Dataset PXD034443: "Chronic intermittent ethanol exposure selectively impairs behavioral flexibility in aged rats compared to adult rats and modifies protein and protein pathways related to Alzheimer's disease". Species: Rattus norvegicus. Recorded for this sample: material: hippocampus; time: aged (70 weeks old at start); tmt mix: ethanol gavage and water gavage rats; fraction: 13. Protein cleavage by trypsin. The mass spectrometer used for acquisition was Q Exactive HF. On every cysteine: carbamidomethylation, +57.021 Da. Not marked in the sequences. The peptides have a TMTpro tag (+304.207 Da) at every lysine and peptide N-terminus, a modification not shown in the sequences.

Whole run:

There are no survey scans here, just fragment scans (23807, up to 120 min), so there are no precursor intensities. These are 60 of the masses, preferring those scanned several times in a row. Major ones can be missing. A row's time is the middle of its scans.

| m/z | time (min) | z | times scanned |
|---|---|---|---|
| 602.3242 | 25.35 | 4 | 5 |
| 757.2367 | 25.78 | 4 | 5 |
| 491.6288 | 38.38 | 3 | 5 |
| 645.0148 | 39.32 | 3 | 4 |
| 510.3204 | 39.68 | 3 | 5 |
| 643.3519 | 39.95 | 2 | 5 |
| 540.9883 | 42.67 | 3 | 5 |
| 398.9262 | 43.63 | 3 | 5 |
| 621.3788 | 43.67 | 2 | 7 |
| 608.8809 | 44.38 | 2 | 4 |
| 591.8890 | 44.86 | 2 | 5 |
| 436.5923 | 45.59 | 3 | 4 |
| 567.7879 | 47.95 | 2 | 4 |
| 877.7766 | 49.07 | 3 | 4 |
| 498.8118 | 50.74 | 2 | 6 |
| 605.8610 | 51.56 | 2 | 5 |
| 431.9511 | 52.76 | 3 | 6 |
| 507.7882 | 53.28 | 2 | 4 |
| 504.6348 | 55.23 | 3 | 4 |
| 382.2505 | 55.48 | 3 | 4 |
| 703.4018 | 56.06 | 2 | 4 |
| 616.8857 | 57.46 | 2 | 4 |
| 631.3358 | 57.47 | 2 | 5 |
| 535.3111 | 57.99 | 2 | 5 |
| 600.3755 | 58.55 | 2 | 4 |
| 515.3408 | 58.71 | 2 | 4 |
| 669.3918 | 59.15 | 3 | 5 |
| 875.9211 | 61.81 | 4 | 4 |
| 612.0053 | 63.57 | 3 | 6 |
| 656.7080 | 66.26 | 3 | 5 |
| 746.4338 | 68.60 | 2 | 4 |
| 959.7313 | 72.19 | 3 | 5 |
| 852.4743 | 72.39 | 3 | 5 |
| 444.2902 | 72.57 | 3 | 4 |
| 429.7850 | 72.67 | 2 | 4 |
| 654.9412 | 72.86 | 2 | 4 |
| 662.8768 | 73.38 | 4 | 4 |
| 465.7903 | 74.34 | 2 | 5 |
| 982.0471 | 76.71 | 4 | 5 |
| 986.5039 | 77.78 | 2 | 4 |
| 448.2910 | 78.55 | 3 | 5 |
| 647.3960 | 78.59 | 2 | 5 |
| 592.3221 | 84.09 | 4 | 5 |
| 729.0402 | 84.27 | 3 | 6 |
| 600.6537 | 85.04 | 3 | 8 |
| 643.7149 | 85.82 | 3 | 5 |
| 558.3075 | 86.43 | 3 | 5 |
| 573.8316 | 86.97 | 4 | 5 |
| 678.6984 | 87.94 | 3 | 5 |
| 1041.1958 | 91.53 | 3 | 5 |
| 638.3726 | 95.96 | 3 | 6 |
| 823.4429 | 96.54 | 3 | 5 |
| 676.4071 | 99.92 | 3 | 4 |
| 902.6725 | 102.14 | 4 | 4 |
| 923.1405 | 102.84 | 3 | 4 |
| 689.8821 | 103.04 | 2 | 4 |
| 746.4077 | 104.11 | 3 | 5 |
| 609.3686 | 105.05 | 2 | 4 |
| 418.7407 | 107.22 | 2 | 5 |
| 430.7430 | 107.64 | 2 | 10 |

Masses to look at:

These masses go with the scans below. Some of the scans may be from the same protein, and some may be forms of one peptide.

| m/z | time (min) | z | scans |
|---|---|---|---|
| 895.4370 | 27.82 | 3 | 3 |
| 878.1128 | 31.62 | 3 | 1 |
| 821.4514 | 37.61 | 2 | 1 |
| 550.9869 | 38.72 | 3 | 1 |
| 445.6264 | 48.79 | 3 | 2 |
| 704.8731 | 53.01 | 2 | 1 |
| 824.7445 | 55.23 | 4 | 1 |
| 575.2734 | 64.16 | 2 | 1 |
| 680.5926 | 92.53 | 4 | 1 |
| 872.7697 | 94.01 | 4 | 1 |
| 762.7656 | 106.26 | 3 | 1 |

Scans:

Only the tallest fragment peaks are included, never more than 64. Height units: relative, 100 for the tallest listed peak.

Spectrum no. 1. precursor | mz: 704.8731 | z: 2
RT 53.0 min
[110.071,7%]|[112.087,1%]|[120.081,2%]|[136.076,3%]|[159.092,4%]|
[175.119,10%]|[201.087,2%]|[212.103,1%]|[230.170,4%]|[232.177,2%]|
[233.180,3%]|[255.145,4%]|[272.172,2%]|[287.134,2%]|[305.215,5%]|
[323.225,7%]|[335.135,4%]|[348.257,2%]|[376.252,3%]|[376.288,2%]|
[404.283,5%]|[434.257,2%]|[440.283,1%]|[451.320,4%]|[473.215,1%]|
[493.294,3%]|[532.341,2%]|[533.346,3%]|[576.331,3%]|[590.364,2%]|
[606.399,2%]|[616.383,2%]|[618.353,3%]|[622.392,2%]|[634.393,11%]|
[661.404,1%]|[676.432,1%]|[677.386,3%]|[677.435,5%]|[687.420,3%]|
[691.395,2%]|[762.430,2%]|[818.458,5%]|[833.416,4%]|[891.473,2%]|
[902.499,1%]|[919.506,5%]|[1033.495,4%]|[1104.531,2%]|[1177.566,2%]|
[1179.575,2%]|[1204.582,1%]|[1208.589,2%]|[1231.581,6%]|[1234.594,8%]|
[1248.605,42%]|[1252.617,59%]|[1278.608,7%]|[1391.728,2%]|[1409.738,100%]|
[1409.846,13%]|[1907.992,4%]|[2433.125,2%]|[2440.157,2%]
Candidates:
1. AAEELTWER (90%)
Fragment assignments:
- imm. R-NH3, 112.087
- imm. W, 159.092
- y1, 175.119
- y2-NH3, 287.134
- tag ion, 305.215
- a1, 348.257
- b1, 376.252
- y3-NH3, 473.215
- b3, 576.331
- b5, 818.458
- y6, 833.416
- b6, 919.506
- y8, 1033.495

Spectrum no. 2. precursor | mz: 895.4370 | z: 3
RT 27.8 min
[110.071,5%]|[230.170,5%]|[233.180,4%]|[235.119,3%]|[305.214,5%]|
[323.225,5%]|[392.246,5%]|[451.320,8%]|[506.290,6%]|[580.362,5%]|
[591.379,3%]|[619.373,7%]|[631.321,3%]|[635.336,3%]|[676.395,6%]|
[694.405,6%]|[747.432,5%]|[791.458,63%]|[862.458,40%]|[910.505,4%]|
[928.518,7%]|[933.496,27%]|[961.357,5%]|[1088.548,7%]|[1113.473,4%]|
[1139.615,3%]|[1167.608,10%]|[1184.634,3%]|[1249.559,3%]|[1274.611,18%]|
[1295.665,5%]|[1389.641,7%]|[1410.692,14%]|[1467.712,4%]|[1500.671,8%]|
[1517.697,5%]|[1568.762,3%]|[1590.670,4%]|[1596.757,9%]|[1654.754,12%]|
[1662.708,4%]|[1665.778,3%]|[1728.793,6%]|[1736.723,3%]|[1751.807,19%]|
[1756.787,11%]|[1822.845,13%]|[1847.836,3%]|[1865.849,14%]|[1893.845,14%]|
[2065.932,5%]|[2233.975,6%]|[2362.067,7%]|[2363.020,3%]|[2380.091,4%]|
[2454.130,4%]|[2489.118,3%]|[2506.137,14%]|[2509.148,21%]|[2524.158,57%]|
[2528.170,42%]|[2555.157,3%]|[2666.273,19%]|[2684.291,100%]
Candidates:
1. SNLGADAPHQN(+0.98)GECHPNEK (99%)
Fragment assignments:
- imm. H, 110.071
- internal-PH, 235.119
- tag ion, 305.214
- b1, 392.246
- y1, 451.320
- b2, 506.290
- y2, 580.362
- a3, 591.379
- b3, 619.373
- b4, 676.395
- y3, 694.405
- b5, 747.432
- y4, 791.458
- b6, 862.458
- y5-H2O, 910.505
- y5, 928.518
- b7, 933.496
- y6, 1088.548
- a9, 1139.615
- b9, 1167.608
- y8, 1274.611
- b10, 1295.665
- y9, 1389.641
- b11, 1410.692
- b12, 1467.712
- y10-NH3, 1500.671
- y10, 1517.697
- a13, 1568.762
- b13, 1596.757
- y11, 1654.754
- a14, 1728.793
- y12, 1751.807
- b14, 1756.787
- y13, 1822.845
- a15, 1865.849
- b15, 1893.845
- y16, 2065.932
- b18, 2233.975
- precursor, 2684.291

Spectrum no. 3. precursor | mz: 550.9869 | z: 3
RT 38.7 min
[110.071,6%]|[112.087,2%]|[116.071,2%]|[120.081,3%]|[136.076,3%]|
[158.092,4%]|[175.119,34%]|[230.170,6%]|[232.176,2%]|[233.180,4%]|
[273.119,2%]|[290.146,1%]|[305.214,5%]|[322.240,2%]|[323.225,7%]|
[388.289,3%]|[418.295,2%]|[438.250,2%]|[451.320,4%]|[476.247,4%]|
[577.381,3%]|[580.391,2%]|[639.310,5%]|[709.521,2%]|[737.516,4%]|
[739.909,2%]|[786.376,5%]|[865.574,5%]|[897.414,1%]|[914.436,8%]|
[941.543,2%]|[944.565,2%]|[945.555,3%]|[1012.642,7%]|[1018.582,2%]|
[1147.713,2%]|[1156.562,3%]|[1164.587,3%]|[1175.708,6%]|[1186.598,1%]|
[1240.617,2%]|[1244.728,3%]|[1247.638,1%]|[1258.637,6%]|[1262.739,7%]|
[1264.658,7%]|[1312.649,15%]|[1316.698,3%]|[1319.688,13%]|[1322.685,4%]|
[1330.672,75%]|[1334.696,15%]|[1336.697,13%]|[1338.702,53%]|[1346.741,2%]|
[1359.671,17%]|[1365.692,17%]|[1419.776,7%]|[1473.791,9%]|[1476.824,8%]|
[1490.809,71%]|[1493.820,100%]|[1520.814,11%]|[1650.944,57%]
Candidates:
1. KQFYSVDR (99%)
Fragment assignments:
- imm. R-NH3, 112.087
- imm. F, 120.081
- imm. Y, 136.076
- y1-NH3, 158.092
- y1, 175.119
- y2-NH3, 273.119
- y2, 290.146
- tag ion, 305.214
- y4, 476.247
- y5, 639.310
- a1, 709.521
- b1, 737.516
- y6, 786.376
- b2, 865.574
- y7-NH3, 897.414
- y7, 914.436
- b3, 1012.642
- a4, 1147.713
- b4, 1175.708
- b5-H2O, 1244.728
- b5, 1262.739
- b7, 1476.824
- precursor, 1650.944

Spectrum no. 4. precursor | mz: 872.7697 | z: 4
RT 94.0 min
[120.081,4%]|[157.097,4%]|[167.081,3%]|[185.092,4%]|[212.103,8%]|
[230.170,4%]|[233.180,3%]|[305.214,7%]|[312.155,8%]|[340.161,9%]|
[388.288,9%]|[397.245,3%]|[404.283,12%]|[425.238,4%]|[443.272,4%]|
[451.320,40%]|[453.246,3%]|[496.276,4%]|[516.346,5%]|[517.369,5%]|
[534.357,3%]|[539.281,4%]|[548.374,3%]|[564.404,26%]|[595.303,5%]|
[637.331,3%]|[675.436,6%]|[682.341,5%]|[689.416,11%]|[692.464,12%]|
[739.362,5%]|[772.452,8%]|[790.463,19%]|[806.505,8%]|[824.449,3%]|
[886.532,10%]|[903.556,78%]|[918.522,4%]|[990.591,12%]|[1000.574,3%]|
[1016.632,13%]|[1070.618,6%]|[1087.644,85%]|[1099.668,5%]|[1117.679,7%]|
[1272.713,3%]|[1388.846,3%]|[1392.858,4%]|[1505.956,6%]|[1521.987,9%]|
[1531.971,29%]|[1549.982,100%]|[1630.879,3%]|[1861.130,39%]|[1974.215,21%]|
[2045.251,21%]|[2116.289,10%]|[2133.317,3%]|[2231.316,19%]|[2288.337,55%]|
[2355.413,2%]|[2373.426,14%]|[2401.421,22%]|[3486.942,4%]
Candidates:
1. VLGDTLLTKPVDIAADGLPSPNQLK (99%)
Fragment assignments:
- internal-PS-CO, 157.097
- internal-PS-H2O, 167.081
- internal-PS, 185.092
- internal-PN, 212.103
- tag ion, 305.214
- internal-PVD, 312.155
- internal-PNQ, 340.161
- b1, 404.283
- internal-PVDI, 425.238
- y1, 451.320
- internal-PNQL, 453.246
- internal-PVDIA, 496.276
- internal-TK-H2O, 516.346
- b2, 517.369
- internal-TK, 534.357
- y2, 564.404
- internal-PSPNQL, 637.331
- y3-NH3, 675.436
- b4, 689.416
- y3, 692.464
- b5-H2O, 772.452
- b5, 790.463
- y4, 806.505
- y5-NH3, 886.532
- b6, 903.556
- y6, 990.591
- b7, 1016.632
- y7-NH3, 1070.618
- y7, 1087.644
- b8-H2O, 1099.668
- b8, 1117.679
- a9, 1521.987
- b9-H2O, 1531.971
- b9, 1549.982
- b12, 1861.130
- b13, 1974.215
- b14, 2045.251
- b15, 2116.289
- b16, 2231.316
- b17, 2288.337
- a18, 2373.426
- b18, 2401.421

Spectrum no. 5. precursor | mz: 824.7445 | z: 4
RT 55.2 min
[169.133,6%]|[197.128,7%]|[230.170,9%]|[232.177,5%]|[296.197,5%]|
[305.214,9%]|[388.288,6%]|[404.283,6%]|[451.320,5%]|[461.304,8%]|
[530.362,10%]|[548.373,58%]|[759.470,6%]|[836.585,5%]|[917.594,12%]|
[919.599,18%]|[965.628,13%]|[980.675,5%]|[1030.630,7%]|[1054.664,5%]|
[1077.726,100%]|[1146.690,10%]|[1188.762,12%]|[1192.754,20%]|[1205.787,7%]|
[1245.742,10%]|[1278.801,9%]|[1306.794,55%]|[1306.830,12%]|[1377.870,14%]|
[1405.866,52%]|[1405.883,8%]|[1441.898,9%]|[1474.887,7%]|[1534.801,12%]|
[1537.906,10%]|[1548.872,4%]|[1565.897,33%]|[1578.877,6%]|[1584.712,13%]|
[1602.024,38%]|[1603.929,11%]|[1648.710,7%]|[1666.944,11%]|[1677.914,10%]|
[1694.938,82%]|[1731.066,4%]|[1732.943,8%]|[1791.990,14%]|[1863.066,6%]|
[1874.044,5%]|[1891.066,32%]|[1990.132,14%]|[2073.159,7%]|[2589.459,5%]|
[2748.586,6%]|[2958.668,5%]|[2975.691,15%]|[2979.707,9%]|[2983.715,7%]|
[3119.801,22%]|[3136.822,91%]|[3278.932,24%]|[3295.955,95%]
Candidates:
1. VKELNNVCEPVVTQPKPK (99%)
Fragment assignments:
- internal-PV-CO, 169.133
- internal-PV, 197.128
- internal-PVV, 296.197
- tag ion, 305.214
- b1, 404.283
- y1, 451.320
- y2-H2O, 530.362
- y2, 548.373
- internal-TQPK, 759.470
- b2, 836.585
- b3, 965.628
- y3, 980.675
- y4, 1077.726
- y5-NH3, 1188.762
- b5, 1192.754
- y5, 1205.787
- a6, 1278.801
- b6, 1306.794
- y6, 1306.830
- a7, 1377.870
- b7, 1405.866
- a8, 1537.906
- b8-NH3, 1548.872
- b8, 1565.897
- y9, 1602.024
- a9, 1666.944
- b9-NH3, 1677.914
- b9, 1694.938
- y10, 1731.066
- b10, 1791.990
- a11, 1863.066
- b11-NH3, 1874.044
- b11, 1891.066
- b12, 1990.132
- b13-H2O, 2073.159
- b16, 2748.586
- precursor, 3295.955

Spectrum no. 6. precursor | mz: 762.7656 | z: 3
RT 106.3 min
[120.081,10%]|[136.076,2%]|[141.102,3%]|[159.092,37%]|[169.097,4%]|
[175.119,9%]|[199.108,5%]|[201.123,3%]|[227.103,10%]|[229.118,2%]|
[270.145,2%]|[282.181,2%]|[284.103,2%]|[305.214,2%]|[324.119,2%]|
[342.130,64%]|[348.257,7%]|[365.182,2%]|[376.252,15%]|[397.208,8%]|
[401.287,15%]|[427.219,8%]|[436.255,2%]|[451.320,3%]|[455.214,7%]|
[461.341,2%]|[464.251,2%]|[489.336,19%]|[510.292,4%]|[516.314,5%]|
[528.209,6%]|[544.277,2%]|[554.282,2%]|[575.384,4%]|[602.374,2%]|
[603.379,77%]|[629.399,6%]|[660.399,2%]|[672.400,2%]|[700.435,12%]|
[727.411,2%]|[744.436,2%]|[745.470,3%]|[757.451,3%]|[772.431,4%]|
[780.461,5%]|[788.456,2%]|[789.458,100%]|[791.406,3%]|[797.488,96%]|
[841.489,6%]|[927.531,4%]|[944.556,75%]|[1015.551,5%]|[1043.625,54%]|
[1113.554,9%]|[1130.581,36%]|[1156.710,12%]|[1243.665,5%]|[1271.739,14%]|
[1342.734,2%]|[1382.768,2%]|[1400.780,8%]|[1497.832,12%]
Candidates:
1. AINWPEDIVFPALDILR (99%)
Fragment assignments:
- imm. F, 120.081
- internal-PA-CO, 141.102
- imm. W, 159.092
- internal-PA, 169.097
- y1, 175.119
- internal-PE-CO, 199.108
- internal-DI-CO, 201.123
- internal-PE, 227.103
- internal-DI, 229.118
- internal-PAL, 282.181
- tag ion, 305.214
- internal-PED-H2O, 324.119
- internal-PED, 342.130
- a1, 348.257
- b1, 376.252
- internal-PALD, 397.208
- y3, 401.287
- internal-PEDI, 455.214
- a2, 461.341
- b2, 489.336
- internal-PALDI, 510.292
- y4, 516.314
- internal-WPED, 528.209
- internal-PEDIV, 554.282
- a3, 575.384
- b3, 603.379
- y5, 629.399
- y6, 700.435
- b4-NH3, 772.431
- y7-NH3, 780.461
- b4, 789.458
- y7, 797.488
- y8-NH3, 927.531
- y8, 944.556
- b6, 1015.551
- y9, 1043.625
- b7-NH3, 1113.554
- b7, 1130.581
- y10, 1156.710
- b8, 1243.665
- y11, 1271.739
- b9, 1342.734
- y12-H2O, 1382.768
- y12, 1400.780
- y13, 1497.832

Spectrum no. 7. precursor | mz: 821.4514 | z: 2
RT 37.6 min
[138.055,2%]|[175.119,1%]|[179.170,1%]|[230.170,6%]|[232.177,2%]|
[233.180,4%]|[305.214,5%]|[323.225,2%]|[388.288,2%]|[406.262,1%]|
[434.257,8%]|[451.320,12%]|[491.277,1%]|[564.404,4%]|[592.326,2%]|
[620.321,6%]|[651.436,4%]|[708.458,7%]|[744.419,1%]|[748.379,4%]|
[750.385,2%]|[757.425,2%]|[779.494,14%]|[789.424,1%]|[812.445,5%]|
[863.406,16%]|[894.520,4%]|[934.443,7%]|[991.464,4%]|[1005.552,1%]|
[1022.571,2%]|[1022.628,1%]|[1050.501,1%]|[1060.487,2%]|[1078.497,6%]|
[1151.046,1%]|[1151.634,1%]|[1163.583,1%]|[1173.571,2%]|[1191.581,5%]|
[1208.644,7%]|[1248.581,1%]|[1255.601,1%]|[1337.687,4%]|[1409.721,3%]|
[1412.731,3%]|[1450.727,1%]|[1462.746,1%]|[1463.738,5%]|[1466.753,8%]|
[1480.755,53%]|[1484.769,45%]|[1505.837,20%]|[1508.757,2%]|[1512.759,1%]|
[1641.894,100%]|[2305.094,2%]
Candidates:
1. EGEQDAGSLK (99%)
Fragment assignments:
- tag ion, 305.214
- a1, 406.262
- b1, 434.257
- y1, 451.320
- b2, 491.277
- y2, 564.404
- a3, 592.326
- b3, 620.321
- y3, 651.436
- y4, 708.458
- b4, 748.379
- y5, 779.494
- precursor-H2O++, 812.445
- b5, 863.406
- y6, 894.520
- b6, 934.443
- b7, 991.464
- y7-NH3, 1005.552
- y7, 1022.571
- a8, 1050.501
- b8-H2O, 1060.487
- b8, 1078.497
- a9, 1163.583
- b9-H2O, 1173.571
- b9, 1191.581
- y9, 1208.644
- precursor, 1641.894

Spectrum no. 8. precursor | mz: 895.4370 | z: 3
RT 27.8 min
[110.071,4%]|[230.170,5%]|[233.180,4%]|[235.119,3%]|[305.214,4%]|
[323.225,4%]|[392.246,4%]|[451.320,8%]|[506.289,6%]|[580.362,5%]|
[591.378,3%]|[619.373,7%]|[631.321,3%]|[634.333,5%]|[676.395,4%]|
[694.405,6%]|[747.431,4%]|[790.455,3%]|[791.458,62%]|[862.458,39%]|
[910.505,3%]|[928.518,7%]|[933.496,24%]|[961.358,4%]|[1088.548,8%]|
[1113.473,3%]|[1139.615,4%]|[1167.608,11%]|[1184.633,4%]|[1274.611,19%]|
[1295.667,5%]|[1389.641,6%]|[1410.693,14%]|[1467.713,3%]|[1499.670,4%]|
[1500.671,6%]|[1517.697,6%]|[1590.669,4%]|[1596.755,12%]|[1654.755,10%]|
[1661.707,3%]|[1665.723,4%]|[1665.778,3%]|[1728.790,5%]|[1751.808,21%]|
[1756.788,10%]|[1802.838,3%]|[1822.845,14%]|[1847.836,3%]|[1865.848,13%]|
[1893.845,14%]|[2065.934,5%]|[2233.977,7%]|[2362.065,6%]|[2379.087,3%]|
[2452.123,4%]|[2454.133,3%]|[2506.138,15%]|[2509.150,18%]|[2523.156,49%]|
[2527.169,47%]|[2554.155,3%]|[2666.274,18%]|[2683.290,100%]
The same precursor as scan 2 and at about the same time. Recurring here: that scan's y6, y8, y9, y10, y11, y12, y13 and y16.
Candidates:
1. SNLGADAPHQN(+0.98)GECHPNEK (99%)
Fragment assignments:
- imm. H, 110.071
- internal-PH, 235.119
- tag ion, 305.214
- b1, 392.246
- y1, 451.320
- b2, 506.289
- y2, 580.362
- a3, 591.378
- b3, 619.373
- b4, 676.395
- y3, 694.405
- b5, 747.431
- y4, 791.458
- b6, 862.458
- y5-H2O, 910.505
- y5, 928.518
- b7, 933.496
- y6, 1088.548
- a9, 1139.615
- b9, 1167.608
- y8, 1274.611
- b10, 1295.667
- y9, 1389.641
- b11, 1410.693
- b12, 1467.713
- y10-NH3, 1500.671
- y10, 1517.697
- b13, 1596.755
- y11, 1654.755
- a14, 1728.790
- y12, 1751.808
- b14, 1756.788
- y13, 1822.845
- a15, 1865.848
- b15, 1893.845
- y16, 2065.934
- b18, 2233.977

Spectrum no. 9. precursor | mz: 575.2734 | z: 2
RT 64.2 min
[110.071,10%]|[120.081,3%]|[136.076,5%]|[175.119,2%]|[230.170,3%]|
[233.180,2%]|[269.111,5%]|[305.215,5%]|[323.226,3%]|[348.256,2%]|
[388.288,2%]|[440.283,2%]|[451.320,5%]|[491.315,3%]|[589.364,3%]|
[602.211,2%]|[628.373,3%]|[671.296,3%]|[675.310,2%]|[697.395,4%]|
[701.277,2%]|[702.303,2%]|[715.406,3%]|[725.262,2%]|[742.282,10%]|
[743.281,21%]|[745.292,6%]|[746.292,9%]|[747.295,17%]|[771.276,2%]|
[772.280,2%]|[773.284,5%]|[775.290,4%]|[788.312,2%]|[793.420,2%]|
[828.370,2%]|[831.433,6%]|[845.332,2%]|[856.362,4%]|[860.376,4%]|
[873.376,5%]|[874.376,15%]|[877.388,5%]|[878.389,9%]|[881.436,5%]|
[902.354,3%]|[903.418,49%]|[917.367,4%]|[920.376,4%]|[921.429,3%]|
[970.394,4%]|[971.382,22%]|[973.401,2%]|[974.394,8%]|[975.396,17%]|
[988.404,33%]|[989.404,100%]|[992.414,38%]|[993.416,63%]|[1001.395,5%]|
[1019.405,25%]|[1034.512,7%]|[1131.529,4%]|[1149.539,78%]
Candidates:
1. GSVSMDLD and a sodium ion in place of a proton (+21.982 Da), position not fixed by the fragments (40%)
Fragment assignments:
- y2, 269.111
- tag ion, 305.215
- y5, 602.211
- y6, 701.277
- y7, 788.312
- b6, 881.436
- precursor, 1149.539

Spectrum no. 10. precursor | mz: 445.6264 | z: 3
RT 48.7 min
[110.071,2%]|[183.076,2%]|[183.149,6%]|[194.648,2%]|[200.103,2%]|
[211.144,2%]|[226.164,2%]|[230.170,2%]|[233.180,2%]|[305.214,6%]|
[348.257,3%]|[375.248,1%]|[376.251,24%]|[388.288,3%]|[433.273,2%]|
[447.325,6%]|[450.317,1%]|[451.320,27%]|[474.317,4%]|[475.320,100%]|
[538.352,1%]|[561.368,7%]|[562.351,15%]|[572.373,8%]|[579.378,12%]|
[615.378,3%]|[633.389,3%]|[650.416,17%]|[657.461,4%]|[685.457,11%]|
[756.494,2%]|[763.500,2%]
Candidates:
1. GLAPLQK (25%)
Fragment assignments:
- internal-PL-CO, 183.149
- internal-PL, 211.144
- y1++, 226.164
- tag ion, 305.214
- a2, 447.325
- y1, 451.320
- b2, 475.320
- y2-H2O, 561.368
- y2-NH3, 562.351
- y2, 579.378
- b5, 756.494

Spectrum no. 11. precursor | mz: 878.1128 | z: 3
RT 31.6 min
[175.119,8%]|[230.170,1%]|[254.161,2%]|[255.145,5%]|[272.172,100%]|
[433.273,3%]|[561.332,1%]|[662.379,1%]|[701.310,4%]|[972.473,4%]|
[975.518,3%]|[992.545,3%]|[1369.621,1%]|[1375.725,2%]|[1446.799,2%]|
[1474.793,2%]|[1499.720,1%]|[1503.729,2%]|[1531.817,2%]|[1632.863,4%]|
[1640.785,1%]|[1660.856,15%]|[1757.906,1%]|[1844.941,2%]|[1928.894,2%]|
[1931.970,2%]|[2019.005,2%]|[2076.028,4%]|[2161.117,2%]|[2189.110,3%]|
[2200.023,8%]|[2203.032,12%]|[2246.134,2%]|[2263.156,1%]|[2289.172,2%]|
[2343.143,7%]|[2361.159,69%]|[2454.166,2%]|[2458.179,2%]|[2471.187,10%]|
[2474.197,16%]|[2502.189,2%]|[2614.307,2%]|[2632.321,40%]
Candidates:
1. QQTSSRPQASVGEPSSSGLGDPR (99%)
Fragment assignments:
- y1, 175.119
- y2-H2O, 254.161
- y2-NH3, 255.145
- y2, 272.172
- b1, 433.273
- b2, 561.332
- b3, 662.379
- y10, 972.473
- b6-NH3, 975.518
- b6, 992.545
- b10, 1375.725
- a11, 1446.799
- b11, 1474.793
- b12, 1531.817
- a13, 1632.863
- y17, 1640.785
- b13, 1660.856
- b14, 1757.906
- b15, 1844.941
- b16, 1931.970
- b17, 2019.005
- b18, 2076.028
- a19, 2161.117
- b19, 2189.110
- b20, 2246.134
- b21-H2O, 2343.143
- b21, 2361.159
- precursor, 2632.321

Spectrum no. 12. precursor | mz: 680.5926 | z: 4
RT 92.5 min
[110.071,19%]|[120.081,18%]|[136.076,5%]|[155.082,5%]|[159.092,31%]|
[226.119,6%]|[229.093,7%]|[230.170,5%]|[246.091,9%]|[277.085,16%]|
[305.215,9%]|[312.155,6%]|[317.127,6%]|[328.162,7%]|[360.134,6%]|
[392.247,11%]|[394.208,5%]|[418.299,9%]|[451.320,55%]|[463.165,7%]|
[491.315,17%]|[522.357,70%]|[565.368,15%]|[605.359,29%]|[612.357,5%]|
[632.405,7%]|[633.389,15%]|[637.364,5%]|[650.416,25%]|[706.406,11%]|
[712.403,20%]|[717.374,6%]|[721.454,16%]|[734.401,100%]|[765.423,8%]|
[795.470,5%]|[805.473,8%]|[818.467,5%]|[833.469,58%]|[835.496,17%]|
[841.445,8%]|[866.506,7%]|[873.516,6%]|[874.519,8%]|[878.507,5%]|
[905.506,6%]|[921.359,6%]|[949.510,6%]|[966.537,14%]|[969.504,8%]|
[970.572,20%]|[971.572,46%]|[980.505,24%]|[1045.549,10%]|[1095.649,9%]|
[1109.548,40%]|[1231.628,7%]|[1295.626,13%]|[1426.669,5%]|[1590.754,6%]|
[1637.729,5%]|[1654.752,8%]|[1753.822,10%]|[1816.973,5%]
Candidates:
1. SVNEVM(+15.99)EWMNNVMNAQAK (99%)
Fragment assignments:
- imm. W, 159.092
- internal-NN, 229.093
- internal-MN, 246.091
- internal-M(+15.99)E, 277.085
- tag ion, 305.215
- internal-MNA, 317.127
- internal-NNV, 328.162
- internal-MNN, 360.134
- b1, 392.247
- y1, 451.320
- internal-M(+15.99)EW, 463.165
- b2, 491.315
- y2, 522.357
- b3, 605.359
- y3-H2O, 632.405
- y3-NH3, 633.389
- y3, 650.416
- a4, 706.406
- b4-NH3, 717.374
- y4, 721.454
- b4, 734.401
- a5, 805.473
- y5-NH3, 818.467
- b5, 833.469
- y5, 835.496
- y6-NH3, 949.510
- y6, 966.537
- b6, 980.505
- b7-CH4SO, 1045.549
- b7, 1109.548
- b8-CH4SO, 1231.628
- b8, 1295.626
- b9, 1426.669
- b11-CH4SO, 1590.754
- b11-NH3, 1637.729
- b11, 1654.752
- b12, 1753.822

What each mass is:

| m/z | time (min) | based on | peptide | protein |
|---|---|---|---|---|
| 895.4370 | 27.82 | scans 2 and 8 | SNLGADAPHQN(+0.98)GECHPNEK | Hsph1 |
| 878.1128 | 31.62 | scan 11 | QQTSSRPQASVGEPSSSGLGDPR | Zc3h4 |
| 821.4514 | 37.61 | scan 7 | EGEQDAGSLK | Zc3h4 |
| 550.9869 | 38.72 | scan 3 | KQFYSVDR | Plcg1 |
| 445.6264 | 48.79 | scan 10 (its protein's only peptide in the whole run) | GLAPLQK (only a guess) | Vinac1, if the peptide is right (rests on one peptide) |
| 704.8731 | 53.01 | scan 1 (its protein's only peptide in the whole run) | AAEELTWER | Marchf6 (rests on one peptide) |
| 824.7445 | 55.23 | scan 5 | VKELNNVCEPVVTQPKPK | Hsph1 |
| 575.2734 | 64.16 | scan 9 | GSVSMDLD plus a sodium ion in place of a proton (+21.982 Da), site not determined (only a guess) | Hsph1, if the peptide is right |
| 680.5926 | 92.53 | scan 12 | SVNEVM(+15.99)EWMNNVMNAQAK | Hsph1 |
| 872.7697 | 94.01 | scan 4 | VLGDTLLTKPVDIAADGLPSPNQLK | Plcg1 |
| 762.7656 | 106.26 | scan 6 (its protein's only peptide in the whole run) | AINWPEDIVFPALDILR | Plaa (rests on one peptide) |

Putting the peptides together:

- Scans 2, 5, 8 and 12: 3 peptides of Heat shock protein 105 kDa (Hsph1, Q66HA8). These scans cover residues 755-772, 790-807 and 832-850 of its 858 residues. Scan 9 may belong here too.
- Scans 3 and 4: 2 peptides of 1-phosphatidylinositol 4,5-bisphosphate phosphodiesterase gamma-1 (Plcg1, P10686). These scans cover residues 159-166 and 432-456 of its 1290 residues.
- Scans 7 and 11: 2 peptides of Zinc finger CCCH-type containing 4 (Zc3h4, A0A8I6G746). These scans cover residues 836-858 and 1281-1290 of its 1305 residues.